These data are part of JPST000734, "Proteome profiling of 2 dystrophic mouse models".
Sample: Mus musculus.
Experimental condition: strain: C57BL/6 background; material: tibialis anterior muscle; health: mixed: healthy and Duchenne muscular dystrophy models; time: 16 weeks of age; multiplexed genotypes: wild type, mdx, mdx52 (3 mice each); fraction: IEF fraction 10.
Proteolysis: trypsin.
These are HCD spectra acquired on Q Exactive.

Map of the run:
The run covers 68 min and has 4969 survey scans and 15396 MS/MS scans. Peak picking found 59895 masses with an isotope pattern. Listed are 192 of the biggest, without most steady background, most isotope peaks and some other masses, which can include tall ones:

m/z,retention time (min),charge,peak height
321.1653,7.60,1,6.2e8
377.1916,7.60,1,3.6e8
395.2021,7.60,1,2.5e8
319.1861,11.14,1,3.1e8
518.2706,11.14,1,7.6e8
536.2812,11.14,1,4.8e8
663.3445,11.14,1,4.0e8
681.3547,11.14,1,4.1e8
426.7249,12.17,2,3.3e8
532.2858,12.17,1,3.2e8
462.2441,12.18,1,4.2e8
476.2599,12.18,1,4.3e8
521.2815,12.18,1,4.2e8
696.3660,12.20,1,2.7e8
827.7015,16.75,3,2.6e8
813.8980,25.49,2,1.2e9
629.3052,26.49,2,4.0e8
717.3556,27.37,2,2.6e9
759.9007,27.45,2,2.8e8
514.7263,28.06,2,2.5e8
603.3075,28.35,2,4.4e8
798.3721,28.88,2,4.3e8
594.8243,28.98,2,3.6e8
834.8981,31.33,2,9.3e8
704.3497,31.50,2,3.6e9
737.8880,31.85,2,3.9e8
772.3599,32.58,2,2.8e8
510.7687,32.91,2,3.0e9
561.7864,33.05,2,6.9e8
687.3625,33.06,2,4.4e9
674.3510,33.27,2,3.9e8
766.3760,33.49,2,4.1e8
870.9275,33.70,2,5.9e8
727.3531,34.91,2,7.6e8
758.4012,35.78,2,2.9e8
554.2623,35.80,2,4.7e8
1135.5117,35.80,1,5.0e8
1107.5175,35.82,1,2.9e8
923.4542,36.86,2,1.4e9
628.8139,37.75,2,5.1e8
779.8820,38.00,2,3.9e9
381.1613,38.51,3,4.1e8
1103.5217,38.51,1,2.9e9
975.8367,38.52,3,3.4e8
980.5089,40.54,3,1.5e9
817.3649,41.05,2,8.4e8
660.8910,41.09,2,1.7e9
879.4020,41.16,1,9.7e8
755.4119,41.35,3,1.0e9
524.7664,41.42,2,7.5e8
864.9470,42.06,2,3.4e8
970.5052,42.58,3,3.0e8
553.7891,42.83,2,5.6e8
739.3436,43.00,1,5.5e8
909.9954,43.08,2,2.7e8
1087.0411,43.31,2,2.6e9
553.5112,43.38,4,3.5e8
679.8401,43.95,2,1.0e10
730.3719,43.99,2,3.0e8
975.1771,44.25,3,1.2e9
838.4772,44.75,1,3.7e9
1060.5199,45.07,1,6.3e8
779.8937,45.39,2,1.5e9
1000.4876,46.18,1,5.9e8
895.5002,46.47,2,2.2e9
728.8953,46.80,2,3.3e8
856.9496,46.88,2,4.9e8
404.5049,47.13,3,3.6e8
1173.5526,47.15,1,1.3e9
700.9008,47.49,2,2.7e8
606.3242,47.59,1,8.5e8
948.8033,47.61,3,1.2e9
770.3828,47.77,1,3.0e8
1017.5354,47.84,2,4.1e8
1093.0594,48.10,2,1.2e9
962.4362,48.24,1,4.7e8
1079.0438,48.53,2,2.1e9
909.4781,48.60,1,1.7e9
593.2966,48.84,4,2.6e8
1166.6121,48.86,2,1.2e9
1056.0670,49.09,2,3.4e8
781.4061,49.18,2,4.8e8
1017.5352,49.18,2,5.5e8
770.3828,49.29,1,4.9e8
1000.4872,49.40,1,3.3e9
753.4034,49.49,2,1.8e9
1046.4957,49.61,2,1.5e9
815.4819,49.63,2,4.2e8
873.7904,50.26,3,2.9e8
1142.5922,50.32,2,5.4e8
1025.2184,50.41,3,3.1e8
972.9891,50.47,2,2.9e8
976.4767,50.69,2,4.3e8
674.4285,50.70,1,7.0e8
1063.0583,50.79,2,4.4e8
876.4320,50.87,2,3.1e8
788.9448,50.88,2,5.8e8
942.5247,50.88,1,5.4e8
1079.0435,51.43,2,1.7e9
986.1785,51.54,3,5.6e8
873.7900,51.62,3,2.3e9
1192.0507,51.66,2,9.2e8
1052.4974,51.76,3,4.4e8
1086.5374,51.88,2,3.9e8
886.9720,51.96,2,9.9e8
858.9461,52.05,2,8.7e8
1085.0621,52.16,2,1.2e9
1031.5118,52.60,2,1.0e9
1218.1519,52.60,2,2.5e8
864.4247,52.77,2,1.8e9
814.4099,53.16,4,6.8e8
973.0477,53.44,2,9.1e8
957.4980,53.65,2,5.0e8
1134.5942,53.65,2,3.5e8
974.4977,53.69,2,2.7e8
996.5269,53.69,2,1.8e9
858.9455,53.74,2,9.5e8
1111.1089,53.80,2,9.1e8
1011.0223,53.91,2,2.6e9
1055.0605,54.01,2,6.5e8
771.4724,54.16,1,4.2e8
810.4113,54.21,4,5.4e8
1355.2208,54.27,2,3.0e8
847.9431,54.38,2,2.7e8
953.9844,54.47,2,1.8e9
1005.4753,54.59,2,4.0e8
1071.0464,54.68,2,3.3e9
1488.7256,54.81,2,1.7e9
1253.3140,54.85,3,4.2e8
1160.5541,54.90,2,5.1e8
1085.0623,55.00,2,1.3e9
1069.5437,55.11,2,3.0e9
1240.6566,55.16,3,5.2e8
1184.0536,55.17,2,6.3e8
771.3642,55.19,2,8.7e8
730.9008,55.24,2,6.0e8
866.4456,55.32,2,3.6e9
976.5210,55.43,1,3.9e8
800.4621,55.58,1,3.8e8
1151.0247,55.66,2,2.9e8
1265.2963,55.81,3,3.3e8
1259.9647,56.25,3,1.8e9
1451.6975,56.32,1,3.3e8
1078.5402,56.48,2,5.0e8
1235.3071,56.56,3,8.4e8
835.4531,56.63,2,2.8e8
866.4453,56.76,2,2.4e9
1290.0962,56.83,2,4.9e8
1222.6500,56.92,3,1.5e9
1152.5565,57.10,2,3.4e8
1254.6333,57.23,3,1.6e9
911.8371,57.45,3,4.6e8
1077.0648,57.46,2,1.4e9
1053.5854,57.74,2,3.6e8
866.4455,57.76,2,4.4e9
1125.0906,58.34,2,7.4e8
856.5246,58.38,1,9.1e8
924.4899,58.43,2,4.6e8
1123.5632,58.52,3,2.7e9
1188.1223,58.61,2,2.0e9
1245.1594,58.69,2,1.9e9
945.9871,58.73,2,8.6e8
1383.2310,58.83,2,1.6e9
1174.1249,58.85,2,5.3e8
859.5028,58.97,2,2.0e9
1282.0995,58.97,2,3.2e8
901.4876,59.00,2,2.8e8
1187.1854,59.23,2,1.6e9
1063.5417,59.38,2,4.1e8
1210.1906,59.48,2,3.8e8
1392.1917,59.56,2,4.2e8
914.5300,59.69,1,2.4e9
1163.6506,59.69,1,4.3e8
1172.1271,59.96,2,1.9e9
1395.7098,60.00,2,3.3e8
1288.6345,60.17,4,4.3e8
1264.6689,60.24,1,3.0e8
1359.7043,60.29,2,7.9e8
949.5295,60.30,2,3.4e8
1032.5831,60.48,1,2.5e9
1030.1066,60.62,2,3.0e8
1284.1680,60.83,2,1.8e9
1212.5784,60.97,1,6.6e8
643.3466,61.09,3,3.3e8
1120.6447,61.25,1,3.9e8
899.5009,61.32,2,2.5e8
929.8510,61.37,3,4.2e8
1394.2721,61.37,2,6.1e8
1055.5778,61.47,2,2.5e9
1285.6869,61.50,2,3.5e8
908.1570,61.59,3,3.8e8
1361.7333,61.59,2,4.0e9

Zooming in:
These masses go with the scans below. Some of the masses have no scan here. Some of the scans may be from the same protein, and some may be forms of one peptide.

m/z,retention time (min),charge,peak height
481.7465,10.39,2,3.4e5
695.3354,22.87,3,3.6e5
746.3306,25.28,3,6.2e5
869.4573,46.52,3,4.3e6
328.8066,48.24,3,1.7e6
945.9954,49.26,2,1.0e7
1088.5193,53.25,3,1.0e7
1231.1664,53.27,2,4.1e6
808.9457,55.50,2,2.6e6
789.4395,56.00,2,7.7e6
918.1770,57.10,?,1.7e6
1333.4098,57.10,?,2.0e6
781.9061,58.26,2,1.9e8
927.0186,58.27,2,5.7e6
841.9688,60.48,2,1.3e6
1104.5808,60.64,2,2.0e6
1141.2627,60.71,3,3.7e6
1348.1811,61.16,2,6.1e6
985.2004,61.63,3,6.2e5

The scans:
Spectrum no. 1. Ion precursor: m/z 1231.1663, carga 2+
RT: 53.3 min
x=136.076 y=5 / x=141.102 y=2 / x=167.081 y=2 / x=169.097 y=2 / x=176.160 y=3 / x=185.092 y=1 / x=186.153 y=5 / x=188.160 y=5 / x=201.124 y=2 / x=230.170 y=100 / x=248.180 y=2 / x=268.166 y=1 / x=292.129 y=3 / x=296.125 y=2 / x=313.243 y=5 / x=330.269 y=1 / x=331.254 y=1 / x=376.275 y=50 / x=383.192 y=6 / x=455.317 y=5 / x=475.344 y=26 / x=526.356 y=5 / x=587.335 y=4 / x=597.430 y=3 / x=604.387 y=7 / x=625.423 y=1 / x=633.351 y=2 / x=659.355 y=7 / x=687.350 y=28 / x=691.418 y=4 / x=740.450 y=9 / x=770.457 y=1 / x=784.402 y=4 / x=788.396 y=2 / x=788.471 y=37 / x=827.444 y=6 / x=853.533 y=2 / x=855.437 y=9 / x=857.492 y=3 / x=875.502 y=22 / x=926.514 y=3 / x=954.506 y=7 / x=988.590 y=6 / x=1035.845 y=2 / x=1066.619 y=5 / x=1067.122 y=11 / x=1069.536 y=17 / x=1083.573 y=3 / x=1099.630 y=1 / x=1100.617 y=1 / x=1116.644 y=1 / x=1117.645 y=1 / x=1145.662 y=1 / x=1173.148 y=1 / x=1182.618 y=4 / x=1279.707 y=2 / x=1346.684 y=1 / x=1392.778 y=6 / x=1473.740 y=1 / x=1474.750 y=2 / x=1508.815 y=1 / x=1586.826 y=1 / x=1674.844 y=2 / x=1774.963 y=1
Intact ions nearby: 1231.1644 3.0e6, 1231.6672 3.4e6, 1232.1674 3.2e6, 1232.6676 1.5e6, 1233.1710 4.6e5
Likeliest peptide: (+229.16)-GGDK(+100.02)PAVDLYQLSPSEVK(+229.16) (90%)
Protein: Phosphorylase b kinase regulatory subunit beta (Phkb, Q7TSH2)
Labelled peaks:
immonium Y 136.08
PA-CO internal 141.10
SP-H2O internal 167.08
PA internal 169.10
SP internal 185.09
LS internal 201.12
whole tag 230.17
PAV internal 268.17
YQ internal 292.13
y1 376.28
PAVD internal 383.19
y2 475.34
y3 604.39
a4 659.36
b4 687.35
y4 691.42
y5-H2O 770.46
b5 784.40
y5 788.47
a6 827.44
b6 855.44
y6-H2O 857.49
y6 875.50
a7 926.51
b7 954.51
y7 988.59
b8 1069.54
y8 1116.64
y8 iso1 1117.65
b9 1182.62
y9 1279.71
b11 1473.74
b11 iso1 1474.75
b12 1586.83
y14 1774.96

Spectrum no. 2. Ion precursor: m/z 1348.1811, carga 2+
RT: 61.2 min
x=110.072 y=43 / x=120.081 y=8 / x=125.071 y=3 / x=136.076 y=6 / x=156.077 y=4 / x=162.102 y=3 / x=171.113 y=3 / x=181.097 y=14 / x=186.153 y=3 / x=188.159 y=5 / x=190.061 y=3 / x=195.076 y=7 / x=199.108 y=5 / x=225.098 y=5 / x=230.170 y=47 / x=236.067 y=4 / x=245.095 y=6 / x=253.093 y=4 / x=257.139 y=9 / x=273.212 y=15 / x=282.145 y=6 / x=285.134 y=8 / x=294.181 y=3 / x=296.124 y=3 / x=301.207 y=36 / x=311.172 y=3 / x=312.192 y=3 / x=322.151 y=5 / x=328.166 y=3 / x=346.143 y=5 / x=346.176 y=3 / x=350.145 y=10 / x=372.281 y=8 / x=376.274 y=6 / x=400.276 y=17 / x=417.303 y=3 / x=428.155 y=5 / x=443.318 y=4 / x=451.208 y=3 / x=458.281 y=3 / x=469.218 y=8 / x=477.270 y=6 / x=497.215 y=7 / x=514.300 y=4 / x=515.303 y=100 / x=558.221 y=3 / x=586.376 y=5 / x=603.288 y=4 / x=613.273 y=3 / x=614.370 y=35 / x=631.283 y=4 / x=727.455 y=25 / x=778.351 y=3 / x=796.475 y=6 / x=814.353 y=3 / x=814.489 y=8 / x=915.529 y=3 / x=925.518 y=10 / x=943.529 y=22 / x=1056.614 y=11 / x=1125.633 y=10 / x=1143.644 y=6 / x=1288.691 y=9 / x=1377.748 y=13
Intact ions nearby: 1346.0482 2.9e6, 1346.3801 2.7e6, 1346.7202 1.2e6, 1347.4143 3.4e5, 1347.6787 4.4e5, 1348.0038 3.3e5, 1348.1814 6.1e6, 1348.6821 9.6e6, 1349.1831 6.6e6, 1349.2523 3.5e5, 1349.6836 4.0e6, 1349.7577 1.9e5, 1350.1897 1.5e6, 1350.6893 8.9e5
Likeliest peptide: (+229.16)-AVDVLSELSYAPM(+15.99)TPDHFPTLF (95%)
Protein: Pyruvate dehydrogenase phosphatase regulatory subunit, mitochondrial (Pdpr, Q7TSQ8)
Labelled peaks:
immonium H 110.07
immonium F 120.08
immonium Y 136.08
TP-CO internal 171.11
TP-H2O internal 181.10
TP internal 199.11
DH-CO internal 225.10
whole tag 230.17
PM(+15.99) internal 245.10
DH internal 253.09
HF-CO internal 257.14
a1 273.21
HF internal 285.13
PTL-H2O internal 294.18
b1 301.21
PTL internal 312.19
FPT-H2O internal 328.17
PM(+15.99)T internal 346.14
FPT internal 346.18
PDH internal 350.15
a2 372.28
b2 400.28
y4 477.27
PDHF internal 497.22
b3 515.30
PM(+15.99)TPD internal 558.22
a4 586.38
b4 614.37
b5 727.46
b6-H2O 796.48
b6 814.49
a7 915.53
b7-H2O 925.52
b7 943.53
b8 1056.61
b9-H2O 1125.63
b9 1143.64
b10-H2O 1288.69
b11 1377.75

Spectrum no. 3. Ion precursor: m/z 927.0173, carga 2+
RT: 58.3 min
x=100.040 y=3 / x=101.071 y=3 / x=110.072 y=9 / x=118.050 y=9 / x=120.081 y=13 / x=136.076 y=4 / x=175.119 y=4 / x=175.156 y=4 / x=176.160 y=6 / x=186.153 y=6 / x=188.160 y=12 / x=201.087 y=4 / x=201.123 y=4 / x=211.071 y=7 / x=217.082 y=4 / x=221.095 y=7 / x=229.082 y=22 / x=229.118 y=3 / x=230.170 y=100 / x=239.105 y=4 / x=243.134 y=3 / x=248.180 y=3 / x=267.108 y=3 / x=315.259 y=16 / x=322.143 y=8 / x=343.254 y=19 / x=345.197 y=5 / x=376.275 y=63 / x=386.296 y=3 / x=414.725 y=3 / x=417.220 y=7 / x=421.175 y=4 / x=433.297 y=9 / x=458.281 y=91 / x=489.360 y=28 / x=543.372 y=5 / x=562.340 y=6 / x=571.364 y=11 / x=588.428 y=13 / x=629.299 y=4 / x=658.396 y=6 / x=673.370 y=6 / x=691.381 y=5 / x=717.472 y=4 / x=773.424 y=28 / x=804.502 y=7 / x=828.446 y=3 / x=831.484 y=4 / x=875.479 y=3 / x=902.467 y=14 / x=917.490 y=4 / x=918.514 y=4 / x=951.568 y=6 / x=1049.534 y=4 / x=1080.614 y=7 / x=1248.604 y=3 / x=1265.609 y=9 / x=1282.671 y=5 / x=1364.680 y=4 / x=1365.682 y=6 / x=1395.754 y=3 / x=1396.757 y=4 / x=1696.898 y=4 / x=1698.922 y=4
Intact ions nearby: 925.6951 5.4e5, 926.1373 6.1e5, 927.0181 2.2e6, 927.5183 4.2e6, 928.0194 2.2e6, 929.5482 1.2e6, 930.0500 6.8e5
Likeliest peptide: (+229.16)-LDISDEFSEVIK(+229.16) (99%)
Protein: EH domain-containing protein 1 (Ehd1, Q9WVK4) (or a close relative)
Labelled peaks:
immonium F 120.08
IS internal 201.12
SE internal 217.08
DI internal 229.12
whole tag 230.17
a1 315.26
b1 343.25
y1 376.28
b2 458.28
y2 489.36
a3 543.37
b3 571.36
y3 588.43
b4 658.40
y4 717.47
b5 773.42
y5 804.50
b6 902.47
y6 951.57
b7 1049.53
y7 1080.61
b9 1265.61
y9 1282.67
b10 1364.68
b10 iso1 1365.68
y10 1395.75
y10 iso1 1396.76

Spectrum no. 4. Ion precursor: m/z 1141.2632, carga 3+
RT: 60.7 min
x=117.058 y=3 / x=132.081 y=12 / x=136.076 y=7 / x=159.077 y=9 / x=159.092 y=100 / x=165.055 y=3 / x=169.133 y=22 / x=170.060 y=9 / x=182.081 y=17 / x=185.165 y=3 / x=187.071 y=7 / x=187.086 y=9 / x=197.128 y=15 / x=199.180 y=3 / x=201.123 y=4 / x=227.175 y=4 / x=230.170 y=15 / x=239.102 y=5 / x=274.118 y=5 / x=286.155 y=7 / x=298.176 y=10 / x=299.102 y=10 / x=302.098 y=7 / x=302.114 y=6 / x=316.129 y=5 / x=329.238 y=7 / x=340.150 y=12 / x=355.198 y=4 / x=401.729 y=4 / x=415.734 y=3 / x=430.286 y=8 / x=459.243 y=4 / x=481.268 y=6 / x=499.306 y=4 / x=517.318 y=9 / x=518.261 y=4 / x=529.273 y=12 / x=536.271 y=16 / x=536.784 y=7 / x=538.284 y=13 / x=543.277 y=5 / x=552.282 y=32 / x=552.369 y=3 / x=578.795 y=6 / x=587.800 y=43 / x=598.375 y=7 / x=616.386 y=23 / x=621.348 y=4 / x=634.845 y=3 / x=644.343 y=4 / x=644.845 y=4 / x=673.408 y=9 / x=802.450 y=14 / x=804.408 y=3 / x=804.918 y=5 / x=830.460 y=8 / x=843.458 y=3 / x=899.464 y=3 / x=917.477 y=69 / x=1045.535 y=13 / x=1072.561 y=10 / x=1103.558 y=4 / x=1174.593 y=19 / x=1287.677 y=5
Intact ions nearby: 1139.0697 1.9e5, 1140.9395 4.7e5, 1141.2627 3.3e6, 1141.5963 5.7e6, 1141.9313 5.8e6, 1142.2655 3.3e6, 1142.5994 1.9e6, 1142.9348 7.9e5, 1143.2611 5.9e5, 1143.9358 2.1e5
Likeliest peptide: (+229.16)-VTSVGEDWAILVWEPPK(+229.16)YDGGQPVTGY (99%)
Protein: Myosin-binding protein C, fast-type (Mybpc2, Q5XKE0)
Labelled peaks:
immonium Y 136.08
TG internal 159.08
immonium W 159.09
PV-CO internal 169.13
y1 182.08
GE internal 187.07
PV internal 197.13
IL-CO internal 199.18
VT internal 201.12
IL internal 227.18
whole tag 230.17
y2 239.10
DW-CO internal 274.12
VW internal 286.16
PVT internal 298.18
GED internal 302.10
DW internal 302.11
WE internal 316.13
b1 329.24
y3 340.15
PVTG internal 355.20
b2 430.29
b3-H2O 499.31
b3 517.32
y5-H2O 518.26
y5 536.27
PPK(+229.16) internal 552.37
b4-H2O 598.38
b4 616.39
b5 673.41
b6 802.45
PPK(+229.16)YD internal 830.46
b7-H2O 899.46
b7 917.48
b8 1103.56
b9 1174.59
b10 1287.68

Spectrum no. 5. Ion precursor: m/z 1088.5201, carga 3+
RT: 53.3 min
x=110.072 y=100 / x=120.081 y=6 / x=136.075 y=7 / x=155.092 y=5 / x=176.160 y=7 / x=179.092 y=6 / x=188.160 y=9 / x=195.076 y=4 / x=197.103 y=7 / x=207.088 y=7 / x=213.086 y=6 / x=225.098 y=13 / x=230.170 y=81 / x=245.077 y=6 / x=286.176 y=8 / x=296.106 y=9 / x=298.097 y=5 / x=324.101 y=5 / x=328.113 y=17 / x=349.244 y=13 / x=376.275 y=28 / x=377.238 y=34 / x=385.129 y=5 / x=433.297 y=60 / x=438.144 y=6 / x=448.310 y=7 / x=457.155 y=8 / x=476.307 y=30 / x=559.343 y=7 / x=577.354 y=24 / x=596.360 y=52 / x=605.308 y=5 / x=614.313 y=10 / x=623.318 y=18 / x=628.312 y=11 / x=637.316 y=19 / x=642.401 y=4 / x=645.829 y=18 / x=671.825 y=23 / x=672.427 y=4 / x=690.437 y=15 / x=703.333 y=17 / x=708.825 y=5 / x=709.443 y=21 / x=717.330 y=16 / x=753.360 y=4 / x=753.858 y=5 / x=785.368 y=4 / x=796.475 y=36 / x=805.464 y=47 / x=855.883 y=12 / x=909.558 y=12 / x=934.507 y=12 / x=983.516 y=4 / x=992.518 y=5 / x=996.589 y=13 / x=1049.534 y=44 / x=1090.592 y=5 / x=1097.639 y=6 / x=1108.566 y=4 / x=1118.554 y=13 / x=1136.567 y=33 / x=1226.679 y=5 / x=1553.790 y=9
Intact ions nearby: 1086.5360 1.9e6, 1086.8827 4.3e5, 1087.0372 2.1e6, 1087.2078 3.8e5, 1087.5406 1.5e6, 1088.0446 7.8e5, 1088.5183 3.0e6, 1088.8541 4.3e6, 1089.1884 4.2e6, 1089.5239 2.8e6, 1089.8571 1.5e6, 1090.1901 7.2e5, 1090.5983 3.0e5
Likeliest peptide: (+229.16)-FVTLDEDSHC(+57.02)YNPDDETSLSLYGK(+229.16) (99%)
Protein: Carnitine O-palmitoyltransferase 1, muscle isoform (Cpt1b, Q924X2)
Labelled peaks:
immonium H 110.07
immonium F 120.08
immonium Y 136.08
SH-CO internal 197.10
SH-H2O internal 207.09
PD internal 213.09
SH internal 225.10
whole tag 230.17
DE internal 245.08
C(+57.02)Y-CO internal 296.11
HC(+57.02) internal 298.10
C(+57.02)Y internal 324.10
PDD internal 328.11
a1 349.24
y1 376.28
b1 377.24
SHC(+57.02) internal 385.13
y2 433.30
C(+57.02)YN internal 438.14
a2 448.31
PDDE internal 457.16
b2 476.31
b3-H2O 559.34
b3 577.35
y3 596.36
b9-H2O(2+) 628.31
b9(2+) 637.32
b4-H2O 672.43
b4 690.44
y4 709.44
b10(2+) 717.33
y5 796.48
b5 805.46
b12(2+) 855.88
y6 909.56
b6 934.51
y7 996.59
b7 1049.53
y8 1097.64
a8 1108.57
b8-H2O 1118.55
b8 1136.57
y9 1226.68
y12 1553.79

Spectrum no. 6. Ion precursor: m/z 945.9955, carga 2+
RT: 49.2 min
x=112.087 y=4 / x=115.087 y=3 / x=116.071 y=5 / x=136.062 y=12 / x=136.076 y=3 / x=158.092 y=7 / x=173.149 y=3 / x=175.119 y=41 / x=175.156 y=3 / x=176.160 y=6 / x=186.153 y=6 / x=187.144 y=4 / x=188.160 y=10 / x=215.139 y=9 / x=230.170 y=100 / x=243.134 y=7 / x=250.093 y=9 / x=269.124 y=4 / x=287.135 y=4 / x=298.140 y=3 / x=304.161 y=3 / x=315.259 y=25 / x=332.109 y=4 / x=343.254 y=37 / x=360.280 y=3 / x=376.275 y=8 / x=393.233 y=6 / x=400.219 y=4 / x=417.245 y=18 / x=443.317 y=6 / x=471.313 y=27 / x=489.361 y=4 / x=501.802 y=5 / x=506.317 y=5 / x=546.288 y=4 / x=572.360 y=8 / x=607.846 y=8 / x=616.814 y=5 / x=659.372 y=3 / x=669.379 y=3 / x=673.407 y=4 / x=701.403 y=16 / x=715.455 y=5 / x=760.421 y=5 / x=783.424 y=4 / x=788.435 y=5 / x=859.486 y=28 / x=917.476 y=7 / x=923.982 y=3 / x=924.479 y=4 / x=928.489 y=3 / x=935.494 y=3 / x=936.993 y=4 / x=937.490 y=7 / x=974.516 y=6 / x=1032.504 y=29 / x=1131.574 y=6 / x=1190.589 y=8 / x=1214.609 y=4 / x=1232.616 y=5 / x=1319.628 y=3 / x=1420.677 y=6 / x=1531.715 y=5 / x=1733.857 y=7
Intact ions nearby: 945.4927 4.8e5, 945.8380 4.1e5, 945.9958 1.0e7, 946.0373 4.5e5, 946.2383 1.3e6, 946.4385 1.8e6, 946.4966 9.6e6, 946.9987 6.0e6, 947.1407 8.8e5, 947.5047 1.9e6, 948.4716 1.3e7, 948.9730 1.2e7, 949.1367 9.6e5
Likeliest peptide: (+229.16)-LQTESEDVTLELER (99%)
Protein: Myosin-7B (Myh7b, A2AQP0)
Labelled peaks:
immonium R-NH3 112.09
y1-NH3 158.09
y1 175.12
TL-CO internal 187.14
TL internal 215.14
whole tag 230.17
LE internal 243.13
y2-NH3 287.14
y2 304.16
a1 315.26
SED internal 332.11
b1 343.25
y3-NH3 400.22
y3 417.25
a2 443.32
b2 471.31
y4 546.29
b3 572.36
y5 659.37
a4 673.41
b4 701.40
y6 760.42
b5 788.44
y7 859.49
b6 917.48
precursor-H2O(2+) 936.99
precursor-NH3(2+) 937.49
y8 974.52
b7 1032.50
b8 1131.57
y10 1190.59
b9-H2O 1214.61
b9 1232.62
y11 1319.63
y12 1420.68
y13-NH3 1531.72

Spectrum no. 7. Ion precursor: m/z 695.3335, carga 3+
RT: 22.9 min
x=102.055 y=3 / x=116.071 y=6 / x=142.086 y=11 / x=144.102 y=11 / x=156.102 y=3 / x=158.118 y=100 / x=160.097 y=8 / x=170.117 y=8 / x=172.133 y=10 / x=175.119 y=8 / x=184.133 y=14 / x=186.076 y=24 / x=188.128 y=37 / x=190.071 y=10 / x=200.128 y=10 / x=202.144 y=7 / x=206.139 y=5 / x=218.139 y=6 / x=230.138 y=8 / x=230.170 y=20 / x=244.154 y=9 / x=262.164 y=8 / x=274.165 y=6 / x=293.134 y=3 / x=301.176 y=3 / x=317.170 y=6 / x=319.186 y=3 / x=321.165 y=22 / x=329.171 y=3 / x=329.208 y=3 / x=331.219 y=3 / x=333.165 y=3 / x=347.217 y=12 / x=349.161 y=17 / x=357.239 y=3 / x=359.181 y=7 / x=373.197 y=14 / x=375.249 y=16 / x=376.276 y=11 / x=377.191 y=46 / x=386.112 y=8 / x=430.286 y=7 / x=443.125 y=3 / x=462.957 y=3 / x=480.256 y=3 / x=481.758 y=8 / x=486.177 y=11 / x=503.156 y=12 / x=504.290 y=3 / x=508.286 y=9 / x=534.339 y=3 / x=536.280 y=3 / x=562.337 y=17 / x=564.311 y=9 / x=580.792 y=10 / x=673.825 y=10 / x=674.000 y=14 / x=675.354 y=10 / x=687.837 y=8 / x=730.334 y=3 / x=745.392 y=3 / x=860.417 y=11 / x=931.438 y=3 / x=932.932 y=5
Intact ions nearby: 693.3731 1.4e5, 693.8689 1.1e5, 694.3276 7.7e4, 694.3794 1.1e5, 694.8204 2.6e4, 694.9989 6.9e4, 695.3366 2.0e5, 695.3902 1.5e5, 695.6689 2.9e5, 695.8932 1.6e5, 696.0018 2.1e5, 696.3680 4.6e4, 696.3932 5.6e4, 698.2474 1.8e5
Likeliest peptide: (+229.16)-TVEDADM(+15.99)DREDGEK(+229.16) (90%)
Protein: Anaphase-promoting complex subunit 5 (Anapc5, Q8BTZ4)
Labelled peaks:
immonium E 102.06
whole tag 230.17
y2-H2O(2+) 244.15
b1 331.22
y1 376.28
b2 430.29
y6(2+) 481.76
y3 562.34
precursor-CH4SO(3+) 674.00
b5 745.39
b6 860.42

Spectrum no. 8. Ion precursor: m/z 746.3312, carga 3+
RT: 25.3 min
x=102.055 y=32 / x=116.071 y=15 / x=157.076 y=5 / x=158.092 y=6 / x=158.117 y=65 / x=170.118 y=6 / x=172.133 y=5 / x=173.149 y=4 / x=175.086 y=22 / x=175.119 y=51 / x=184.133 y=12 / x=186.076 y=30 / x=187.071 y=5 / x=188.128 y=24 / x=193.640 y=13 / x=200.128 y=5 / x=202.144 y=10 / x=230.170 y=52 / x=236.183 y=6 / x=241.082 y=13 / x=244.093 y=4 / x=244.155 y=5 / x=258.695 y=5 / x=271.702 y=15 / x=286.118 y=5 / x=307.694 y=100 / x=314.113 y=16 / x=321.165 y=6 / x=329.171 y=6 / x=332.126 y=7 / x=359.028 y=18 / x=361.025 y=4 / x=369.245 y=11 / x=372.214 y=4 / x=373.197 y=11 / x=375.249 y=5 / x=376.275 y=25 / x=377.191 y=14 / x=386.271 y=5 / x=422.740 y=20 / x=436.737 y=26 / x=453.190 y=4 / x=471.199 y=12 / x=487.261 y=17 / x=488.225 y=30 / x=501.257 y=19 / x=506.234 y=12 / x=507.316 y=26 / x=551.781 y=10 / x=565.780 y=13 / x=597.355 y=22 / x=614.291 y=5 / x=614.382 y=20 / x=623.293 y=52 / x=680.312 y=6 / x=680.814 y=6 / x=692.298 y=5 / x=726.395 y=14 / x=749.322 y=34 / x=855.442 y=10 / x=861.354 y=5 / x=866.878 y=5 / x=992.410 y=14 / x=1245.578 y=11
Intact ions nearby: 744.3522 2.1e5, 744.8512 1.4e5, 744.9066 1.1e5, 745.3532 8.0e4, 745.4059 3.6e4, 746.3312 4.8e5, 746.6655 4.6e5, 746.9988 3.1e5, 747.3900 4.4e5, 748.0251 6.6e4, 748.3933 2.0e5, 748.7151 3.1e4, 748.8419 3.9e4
Likeliest peptide: (+229.16)-RLDEEEEDNEGGEW(+15.99)ER (75%) / something else (25%)
Protein: Eukaryotic translation initiation factor 3 subunit C (Eif3c, Q8R1B4), if the peptide is right
Labelled peaks:
immonium E 102.06
y1-NH3 158.09
y1 175.12
EG internal 187.07
b1(2+) 193.64
whole tag 230.17
NE internal 244.09
b3(2+) 307.69
EW(+15.99)-H2O internal 314.11
EW(+15.99) internal 332.13
b4(2+) 372.21
b1 386.27
b5(2+) 436.74
y3-H2O 488.23
b6(2+) 501.26
y3 506.23
b7(2+) 565.78
b3-NH3 597.36
b8-H2O(2+) 614.29
b3 614.38
b8(2+) 623.29
b9(2+) 680.31
b9(2+) iso1 680.81
y5 692.30
b4-NH3 726.40
y6 749.32
b5-NH3 855.44
y8 992.41
b8 1245.58

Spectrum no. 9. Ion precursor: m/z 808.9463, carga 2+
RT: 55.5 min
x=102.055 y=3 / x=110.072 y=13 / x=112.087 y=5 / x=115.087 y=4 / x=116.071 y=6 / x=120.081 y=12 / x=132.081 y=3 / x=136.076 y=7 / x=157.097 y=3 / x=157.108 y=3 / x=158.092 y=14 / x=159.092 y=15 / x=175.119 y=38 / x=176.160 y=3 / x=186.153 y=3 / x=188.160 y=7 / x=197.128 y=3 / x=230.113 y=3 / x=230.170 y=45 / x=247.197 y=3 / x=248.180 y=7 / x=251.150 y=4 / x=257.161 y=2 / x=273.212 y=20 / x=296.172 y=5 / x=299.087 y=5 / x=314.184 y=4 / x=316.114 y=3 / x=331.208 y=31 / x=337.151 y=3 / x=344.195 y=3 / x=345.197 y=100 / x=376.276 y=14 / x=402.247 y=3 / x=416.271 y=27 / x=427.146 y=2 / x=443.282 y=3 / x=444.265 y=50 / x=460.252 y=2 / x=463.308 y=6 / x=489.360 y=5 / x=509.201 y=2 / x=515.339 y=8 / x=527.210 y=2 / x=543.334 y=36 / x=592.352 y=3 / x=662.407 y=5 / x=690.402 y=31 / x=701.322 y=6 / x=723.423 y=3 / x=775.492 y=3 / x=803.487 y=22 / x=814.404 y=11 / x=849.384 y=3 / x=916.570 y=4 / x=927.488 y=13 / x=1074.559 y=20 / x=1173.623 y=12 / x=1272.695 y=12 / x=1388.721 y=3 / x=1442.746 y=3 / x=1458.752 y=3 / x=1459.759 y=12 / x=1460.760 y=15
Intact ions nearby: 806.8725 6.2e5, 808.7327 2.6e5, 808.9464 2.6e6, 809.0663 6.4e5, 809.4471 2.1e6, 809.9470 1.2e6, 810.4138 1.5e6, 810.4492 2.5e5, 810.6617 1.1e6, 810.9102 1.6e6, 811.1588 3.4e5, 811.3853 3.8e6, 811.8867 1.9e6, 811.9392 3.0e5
Likeliest peptide: (+229.16)-DVVFLID(-18.01)GSEGVR (75%) / (+229.16)-DVVFLIDGS(-18.01)EGVR (10%) / something else (15%)
Too few site-determining ions to place the modification firmly.
Protein: Collagen alpha-3(VI) chain (Col6a3, E9PWQ3)
Labelled peaks for the first candidate:
immonium E 102.06
immonium R-NH3 112.09
immonium F 120.08
GV internal 157.10
y1-H2O 157.11
y1-NH3 158.09
y1 175.12
whole tag 230.17
y2-NH3 257.16
y3-NH3 314.18
y3 331.21
b1 345.20
a2 416.27
b2 444.27
y4 460.25
a3 515.34
b3 543.33
a4 662.41
b4 690.40
y7 701.32
a5 775.49
b5 803.49
y8 814.40
b6 916.57
y9 927.49
y10 1074.56
y11 1173.62
y12 1272.70

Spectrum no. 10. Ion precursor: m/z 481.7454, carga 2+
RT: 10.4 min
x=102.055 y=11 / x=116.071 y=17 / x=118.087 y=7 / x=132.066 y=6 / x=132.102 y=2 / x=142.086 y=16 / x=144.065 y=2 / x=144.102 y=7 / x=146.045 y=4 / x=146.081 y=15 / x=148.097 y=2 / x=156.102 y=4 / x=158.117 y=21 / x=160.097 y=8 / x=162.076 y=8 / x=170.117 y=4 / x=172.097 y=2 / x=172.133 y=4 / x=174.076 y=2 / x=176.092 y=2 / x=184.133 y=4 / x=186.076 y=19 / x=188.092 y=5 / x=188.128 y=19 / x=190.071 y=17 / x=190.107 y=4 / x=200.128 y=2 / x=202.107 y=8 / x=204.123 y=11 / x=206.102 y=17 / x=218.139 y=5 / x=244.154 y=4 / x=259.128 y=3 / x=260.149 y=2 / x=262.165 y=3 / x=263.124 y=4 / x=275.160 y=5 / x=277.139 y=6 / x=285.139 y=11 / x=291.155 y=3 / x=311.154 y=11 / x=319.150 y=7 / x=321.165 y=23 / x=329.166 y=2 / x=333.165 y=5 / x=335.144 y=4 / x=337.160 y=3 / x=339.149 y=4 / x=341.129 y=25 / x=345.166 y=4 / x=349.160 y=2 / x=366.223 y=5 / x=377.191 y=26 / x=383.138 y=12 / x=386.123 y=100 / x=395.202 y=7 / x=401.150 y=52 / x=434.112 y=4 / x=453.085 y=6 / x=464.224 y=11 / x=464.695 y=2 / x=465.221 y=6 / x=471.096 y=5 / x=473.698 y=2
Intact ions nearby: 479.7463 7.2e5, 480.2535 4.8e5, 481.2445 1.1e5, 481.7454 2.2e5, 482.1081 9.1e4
Likeliest peptide: no confident match

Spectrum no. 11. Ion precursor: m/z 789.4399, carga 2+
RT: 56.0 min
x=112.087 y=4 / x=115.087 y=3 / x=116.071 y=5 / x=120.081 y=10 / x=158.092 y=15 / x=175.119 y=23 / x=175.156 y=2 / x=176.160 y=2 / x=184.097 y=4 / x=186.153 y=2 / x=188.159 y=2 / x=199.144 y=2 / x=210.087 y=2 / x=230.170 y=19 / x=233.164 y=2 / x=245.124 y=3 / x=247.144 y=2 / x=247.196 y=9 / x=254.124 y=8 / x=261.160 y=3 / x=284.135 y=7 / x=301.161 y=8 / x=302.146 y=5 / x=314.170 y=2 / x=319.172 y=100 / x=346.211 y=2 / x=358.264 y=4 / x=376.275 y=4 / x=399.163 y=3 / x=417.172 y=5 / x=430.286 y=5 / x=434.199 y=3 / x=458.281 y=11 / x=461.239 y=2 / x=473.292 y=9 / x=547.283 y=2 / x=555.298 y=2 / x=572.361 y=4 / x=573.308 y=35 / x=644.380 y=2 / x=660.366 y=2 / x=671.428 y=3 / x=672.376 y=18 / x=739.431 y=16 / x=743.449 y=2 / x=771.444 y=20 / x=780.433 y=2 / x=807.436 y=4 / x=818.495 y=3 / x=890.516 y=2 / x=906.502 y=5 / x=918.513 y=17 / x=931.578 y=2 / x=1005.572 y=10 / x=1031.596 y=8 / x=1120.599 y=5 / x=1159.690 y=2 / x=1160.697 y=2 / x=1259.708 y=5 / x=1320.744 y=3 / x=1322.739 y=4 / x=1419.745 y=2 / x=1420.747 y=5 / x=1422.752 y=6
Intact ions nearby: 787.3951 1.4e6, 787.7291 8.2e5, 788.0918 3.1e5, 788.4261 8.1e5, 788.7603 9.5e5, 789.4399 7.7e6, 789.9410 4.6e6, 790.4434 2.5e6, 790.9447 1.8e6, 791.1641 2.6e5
Likeliest peptide: (+229.16)-K(+100.02)DVVFLIDGSR (90%)
Protein: Collagen alpha-3(VI) chain (Col6a3, E9PWQ3)
Labelled peaks:
immonium R-NH3 112.09
immonium F 120.08
y1-NH3 158.09
y1 175.12
VV internal 199.14
whole tag 230.17
FL-CO internal 233.16
y2-NH3 245.12
VF internal 247.14
FL internal 261.16
y3-H2O 301.16
y3-NH3 302.15
DVV internal 314.17
y3 319.17
VVF internal 346.21
y4-NH3 417.17
a1 430.29
y4 434.20
b1 458.28
DVVF internal 461.24
y5 547.28
b2-H2O 555.30
b2 573.31
a3 644.38
y6 660.37
b3 672.38
a4 743.45
b4 771.44
precursor-H2O(2+) 780.43
y7 807.44
a5 890.52
y8 906.50
b5 918.51
y9 1005.57
b6 1031.60
y10 1120.60
b8 1259.71

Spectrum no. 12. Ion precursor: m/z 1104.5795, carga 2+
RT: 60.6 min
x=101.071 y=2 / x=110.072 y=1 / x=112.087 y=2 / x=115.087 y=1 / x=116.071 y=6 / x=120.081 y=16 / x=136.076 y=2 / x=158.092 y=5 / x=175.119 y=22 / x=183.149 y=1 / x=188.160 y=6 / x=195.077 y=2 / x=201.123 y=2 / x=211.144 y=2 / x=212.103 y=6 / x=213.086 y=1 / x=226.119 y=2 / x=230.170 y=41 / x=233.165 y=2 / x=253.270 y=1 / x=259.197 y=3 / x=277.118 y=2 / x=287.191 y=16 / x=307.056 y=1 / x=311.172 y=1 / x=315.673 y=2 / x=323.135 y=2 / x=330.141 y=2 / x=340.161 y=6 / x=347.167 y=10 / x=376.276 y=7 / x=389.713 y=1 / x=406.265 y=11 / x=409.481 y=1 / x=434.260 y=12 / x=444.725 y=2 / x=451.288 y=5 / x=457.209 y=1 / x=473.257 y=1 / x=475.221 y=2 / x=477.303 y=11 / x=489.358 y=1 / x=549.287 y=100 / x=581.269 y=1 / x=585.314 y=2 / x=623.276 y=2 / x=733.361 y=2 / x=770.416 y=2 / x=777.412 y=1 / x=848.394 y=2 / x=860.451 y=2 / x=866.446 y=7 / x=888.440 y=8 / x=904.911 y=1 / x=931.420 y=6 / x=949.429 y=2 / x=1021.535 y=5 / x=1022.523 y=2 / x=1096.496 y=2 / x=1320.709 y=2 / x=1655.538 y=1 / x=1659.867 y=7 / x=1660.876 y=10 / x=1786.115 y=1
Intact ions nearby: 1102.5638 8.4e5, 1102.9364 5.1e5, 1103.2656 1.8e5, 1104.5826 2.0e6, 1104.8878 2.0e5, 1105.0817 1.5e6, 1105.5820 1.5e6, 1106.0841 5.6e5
Likeliest peptide: (+229.16)-GFDPNQISVATLLFEGDR (90%)
Protein: Alkyldihydroxyacetonephosphate synthase, peroxisomal (Agps, Q8C0I1)
Labelled peaks:
immonium Q 101.07
immonium R-NH3 112.09
immonium F 120.08
y1-NH3 158.09
y1 175.12
IS internal 201.12
PN internal 212.10
DP internal 213.09
whole tag 230.17
a1 259.20
FE internal 277.12
b1 287.19
y3-NH3 330.14
PNQ internal 340.16
y3 347.17
a2 406.27
b2 434.26
b3 549.29
y5 623.28
a6 860.45
b6 888.44
y9 1021.54
y12 1320.71
y15 1659.87
y15 iso1 1660.88

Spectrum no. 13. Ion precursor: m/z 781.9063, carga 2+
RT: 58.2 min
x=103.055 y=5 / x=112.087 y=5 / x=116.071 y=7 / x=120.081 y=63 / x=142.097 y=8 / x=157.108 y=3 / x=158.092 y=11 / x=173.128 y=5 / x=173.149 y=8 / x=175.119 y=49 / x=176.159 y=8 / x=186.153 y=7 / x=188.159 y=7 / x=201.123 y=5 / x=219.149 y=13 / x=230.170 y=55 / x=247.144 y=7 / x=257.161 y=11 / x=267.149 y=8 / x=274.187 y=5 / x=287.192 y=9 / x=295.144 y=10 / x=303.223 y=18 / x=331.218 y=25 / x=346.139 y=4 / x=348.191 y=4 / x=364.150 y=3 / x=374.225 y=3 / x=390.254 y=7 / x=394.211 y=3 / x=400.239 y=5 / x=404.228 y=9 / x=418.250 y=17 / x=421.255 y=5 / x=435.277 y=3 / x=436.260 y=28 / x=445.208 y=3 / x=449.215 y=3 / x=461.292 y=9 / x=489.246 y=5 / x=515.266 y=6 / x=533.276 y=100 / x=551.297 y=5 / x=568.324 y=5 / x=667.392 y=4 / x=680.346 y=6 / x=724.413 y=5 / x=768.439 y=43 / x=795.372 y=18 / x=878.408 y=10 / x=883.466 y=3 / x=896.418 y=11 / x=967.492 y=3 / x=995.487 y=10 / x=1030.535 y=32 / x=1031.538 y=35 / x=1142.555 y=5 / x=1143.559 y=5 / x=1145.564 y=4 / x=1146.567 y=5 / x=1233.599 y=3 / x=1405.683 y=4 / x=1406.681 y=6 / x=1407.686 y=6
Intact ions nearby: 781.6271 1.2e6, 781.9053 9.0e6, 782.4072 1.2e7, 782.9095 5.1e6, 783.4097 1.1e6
Likeliest peptide: (+229.16)-TSDFDTVFFVR (99%)
Protein: Myosin-binding protein C, fast-type (Mybpc2, Q5XKE0)
Labelled peaks:
immonium R-NH3 112.09
immonium F 120.08
y1-H2O 157.11
y1-NH3 158.09
TV-CO internal 173.13
y1 175.12
TV internal 201.12
VF-CO internal 219.15
whole tag 230.17
VF internal 247.14
y2-NH3 257.16
FF-CO internal 267.15
y2 274.19
FF internal 295.14
a1 303.22
b1 331.22
FDT-H2O internal 346.14
TVF internal 348.19
FDT internal 364.15
a2 390.25
VFF internal 394.21
b2-H2O 400.24
y3-NH3 404.23
b2 418.25
y3 421.26
b3-H2O 515.27
b3 533.28
y4-NH3 551.30
y4 568.32
y5 667.39
b4 680.35
y6 768.44
b5 795.37
b6-H2O 878.41
y7 883.47
b6 896.42
a7 967.49
b7 995.49
y8 1030.54
y8 iso1 1031.54
b8 1142.56
b8 iso1 1143.56
y9 1145.56
y9 iso1 1146.57

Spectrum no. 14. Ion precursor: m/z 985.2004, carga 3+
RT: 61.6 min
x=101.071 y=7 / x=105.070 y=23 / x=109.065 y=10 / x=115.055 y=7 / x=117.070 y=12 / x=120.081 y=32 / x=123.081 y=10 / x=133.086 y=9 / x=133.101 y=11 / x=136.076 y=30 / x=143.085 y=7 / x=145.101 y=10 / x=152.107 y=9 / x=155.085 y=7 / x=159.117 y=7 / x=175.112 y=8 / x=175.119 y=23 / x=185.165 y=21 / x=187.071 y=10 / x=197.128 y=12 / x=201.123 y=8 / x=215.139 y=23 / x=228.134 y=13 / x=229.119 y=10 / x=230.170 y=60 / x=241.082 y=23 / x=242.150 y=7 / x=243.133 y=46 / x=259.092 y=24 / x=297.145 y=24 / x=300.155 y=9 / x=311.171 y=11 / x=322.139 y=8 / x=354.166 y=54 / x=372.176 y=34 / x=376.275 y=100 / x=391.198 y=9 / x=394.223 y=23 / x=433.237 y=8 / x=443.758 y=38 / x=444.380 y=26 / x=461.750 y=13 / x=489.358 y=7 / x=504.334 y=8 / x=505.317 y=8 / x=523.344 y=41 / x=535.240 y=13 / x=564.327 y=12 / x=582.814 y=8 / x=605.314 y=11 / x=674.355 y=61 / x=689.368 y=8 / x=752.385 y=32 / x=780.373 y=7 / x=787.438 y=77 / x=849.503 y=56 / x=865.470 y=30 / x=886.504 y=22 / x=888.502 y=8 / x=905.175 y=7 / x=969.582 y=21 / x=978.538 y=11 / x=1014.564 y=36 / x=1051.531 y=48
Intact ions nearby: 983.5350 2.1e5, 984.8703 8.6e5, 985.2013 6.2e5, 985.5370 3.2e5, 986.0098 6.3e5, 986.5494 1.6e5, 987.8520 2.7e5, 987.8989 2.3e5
Likeliest peptide: (+229.16)-EVM(+15.99)FLGEIEEILDVIEPTQFK(+229.16) (90%)
Protein: Serine/threonine-protein phosphatase 2A 56 kDa regulatory subunit alpha isoform (Ppp2r5a, Q6PD03)
Labelled peaks:
immonium Q 101.07
immonium F 120.08
whole tag 230.17
LGE internal 300.16
EIE-H2O internal 354.17
EIE internal 372.18
y1 376.28
y2 523.34
b3 605.31
b4 752.39
y5 849.50
b5 865.47
y6 978.54
b7 1051.53

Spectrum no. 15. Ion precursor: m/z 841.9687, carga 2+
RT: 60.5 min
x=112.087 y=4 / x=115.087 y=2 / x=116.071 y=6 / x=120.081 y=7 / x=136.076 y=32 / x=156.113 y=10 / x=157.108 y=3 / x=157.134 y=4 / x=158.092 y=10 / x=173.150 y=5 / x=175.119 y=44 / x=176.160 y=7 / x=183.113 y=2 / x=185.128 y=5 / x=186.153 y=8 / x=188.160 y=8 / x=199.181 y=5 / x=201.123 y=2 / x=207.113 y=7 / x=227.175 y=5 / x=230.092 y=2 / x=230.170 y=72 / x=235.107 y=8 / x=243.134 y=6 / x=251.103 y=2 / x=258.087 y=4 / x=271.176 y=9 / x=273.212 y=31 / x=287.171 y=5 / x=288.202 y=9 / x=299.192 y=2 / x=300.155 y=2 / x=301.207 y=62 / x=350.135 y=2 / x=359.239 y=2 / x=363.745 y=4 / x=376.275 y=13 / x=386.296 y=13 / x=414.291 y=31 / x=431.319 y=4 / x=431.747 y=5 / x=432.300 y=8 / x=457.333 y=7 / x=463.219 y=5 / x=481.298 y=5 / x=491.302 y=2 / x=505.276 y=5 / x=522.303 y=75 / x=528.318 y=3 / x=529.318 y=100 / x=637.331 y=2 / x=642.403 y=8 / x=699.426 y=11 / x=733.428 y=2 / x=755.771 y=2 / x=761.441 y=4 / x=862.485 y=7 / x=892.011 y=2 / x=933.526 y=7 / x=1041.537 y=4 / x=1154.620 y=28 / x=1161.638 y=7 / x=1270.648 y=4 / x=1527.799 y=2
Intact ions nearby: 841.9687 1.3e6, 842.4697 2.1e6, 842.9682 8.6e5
Likeliest peptide: (+229.16)-ALN(+0.98)LGYALDYALR (99%)
Protein: Collagen alpha-3(VI) chain (Col6a3, E9PWQ3)
Labelled peaks:
immonium R-NH3 112.09
immonium Y 136.08
y1-H2O 157.11
AL-CO internal 157.13
y1-NH3 158.09
y1 175.12
AL internal 185.13
YA-CO internal 207.11
whole tag 230.17
YA internal 235.11
y2-NH3 271.18
a1 273.21
y2 288.20
ALD internal 300.16
b1 301.21
DYA internal 350.14
y3 359.24
a2 386.30
b2 414.29
YALD internal 463.22
y4-NH3 505.28
y4 522.30
b3 529.32
y5 637.33
b4 642.40
b5 699.43
b6 862.49
b7 933.53
y9 1041.54
y10 1154.62
b9 1161.64

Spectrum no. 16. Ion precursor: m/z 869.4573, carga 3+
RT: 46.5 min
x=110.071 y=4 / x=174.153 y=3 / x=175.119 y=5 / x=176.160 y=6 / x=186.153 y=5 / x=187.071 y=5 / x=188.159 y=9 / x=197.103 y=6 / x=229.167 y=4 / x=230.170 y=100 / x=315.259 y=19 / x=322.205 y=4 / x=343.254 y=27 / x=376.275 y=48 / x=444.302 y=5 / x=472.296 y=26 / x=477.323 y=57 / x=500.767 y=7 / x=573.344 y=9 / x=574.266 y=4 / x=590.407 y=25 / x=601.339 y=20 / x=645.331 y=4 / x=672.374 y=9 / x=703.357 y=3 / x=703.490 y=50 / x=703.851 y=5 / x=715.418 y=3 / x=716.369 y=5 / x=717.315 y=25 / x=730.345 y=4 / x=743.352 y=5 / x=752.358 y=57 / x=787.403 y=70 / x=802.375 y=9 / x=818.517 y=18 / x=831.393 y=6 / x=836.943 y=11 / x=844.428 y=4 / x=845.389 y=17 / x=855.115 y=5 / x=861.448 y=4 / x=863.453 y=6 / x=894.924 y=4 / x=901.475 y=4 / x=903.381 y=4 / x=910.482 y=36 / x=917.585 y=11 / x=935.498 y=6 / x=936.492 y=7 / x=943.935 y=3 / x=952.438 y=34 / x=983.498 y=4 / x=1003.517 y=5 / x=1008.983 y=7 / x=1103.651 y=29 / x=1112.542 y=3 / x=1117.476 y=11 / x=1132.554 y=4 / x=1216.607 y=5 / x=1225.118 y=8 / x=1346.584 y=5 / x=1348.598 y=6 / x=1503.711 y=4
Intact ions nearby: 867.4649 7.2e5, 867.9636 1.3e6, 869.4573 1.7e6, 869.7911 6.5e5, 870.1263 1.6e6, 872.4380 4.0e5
Likeliest peptide: (+229.16)-IEEAN(+0.98)GRETTGDGEVDLLTK(+229.16) (99%)
Protein: ATP-binding cassette sub-family F member 2 (Abcf2, Q99LE6)
Labelled peaks:
AN(+0.98) internal 187.07
whole tag 230.17
a1 315.26
b1 343.25
y1 376.28
a2 444.30
b2 472.30
y2 477.32
b7(2+) 500.77
a3 573.34
y3 590.41
b3 601.34
b4 672.37
y4 703.49
b12-H2O(2+) 743.35
b12(2+) 752.36
b5 787.40
y5 818.52
b6 844.43
b14(2+) 845.39
precursor-H2O(3+) 863.45
b15(2+) 894.92
y15-H2O(2+) 901.48
y15(2+) 910.48
y6 917.59
b16(2+) 952.44
b7-NH3 983.50
y17(2+) 1003.52
b17(2+) 1008.98
y8 1103.65
b8-NH3 1112.54
y19(2+) 1132.55
b12 1503.71

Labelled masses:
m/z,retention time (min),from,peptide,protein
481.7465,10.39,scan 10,unknown,-
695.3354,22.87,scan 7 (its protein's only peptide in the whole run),(+229.16)-TVEDADM(+15.99)DREDGEK(+229.16),Anapc5 (rests on one peptide)
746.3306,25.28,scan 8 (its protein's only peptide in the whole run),(+229.16)-RLDEEEEDNEGGEW(+15.99)ER (uncertain),"Eif3c, if the peptide is right (rests on one peptide)"
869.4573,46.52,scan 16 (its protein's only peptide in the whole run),(+229.16)-IEEAN(+0.98)GRETTGDGEVDLLTK(+229.16),Abcf2 (rests on one peptide)
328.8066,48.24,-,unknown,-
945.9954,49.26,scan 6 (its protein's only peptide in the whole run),(+229.16)-LQTESEDVTLELER,Myh7b (rests on one peptide)
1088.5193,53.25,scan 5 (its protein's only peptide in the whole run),(+229.16)-FVTLDEDSHC(+57.02)YNPDDETSLSLYGK(+229.16),Cpt1b (rests on one peptide)
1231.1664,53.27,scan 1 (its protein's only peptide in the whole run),(+229.16)-GGDK(+100.02)PAVDLYQLSPSEVK(+229.16),Phkb (rests on one peptide)
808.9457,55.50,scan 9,(+229.16)-DVVFLID(-18.01)GSEGVR (site uncertain),Col6a3
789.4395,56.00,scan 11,(+229.16)-K(+100.02)DVVFLIDGSR,Col6a3
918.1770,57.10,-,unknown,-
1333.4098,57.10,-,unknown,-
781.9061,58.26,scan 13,(+229.16)-TSDFDTVFFVR,Mybpc2
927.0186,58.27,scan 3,(+229.16)-LDISDEFSEVIK(+229.16),Ehd1 (or a close relative)
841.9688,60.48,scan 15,(+229.16)-ALN(+0.98)LGYALDYALR,Col6a3
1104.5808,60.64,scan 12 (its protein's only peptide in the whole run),(+229.16)-GFDPNQISVATLLFEGDR,Agps (rests on one peptide)
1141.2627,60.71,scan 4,(+229.16)-VTSVGEDWAILVWEPPK(+229.16)YDGGQPVTGY,Mybpc2
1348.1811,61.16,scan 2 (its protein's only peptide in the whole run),(+229.16)-AVDVLSELSYAPM(+15.99)TPDHFPTLF,Pdpr (rests on one peptide)
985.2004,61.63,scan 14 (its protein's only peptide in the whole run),(+229.16)-EVM(+15.99)FLGEIEEILDVIEPTQFK(+229.16),Ppp2r5a (rests on one peptide)

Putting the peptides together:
- Scans 4 and 13: 2 peptides of Myosin-binding protein C, fast-type (Mybpc2, Q5XKE0). These scans cover residues 642-668 and 885-895 of its 1136 residues.
- Scans 9, 11 and 15: 3 peptides of Collagen alpha-3(VI) chain (Col6a3, E9PWQ3). These scans cover residues 912-924, 1026-1038 and 1229-1239 of its 3284 residues.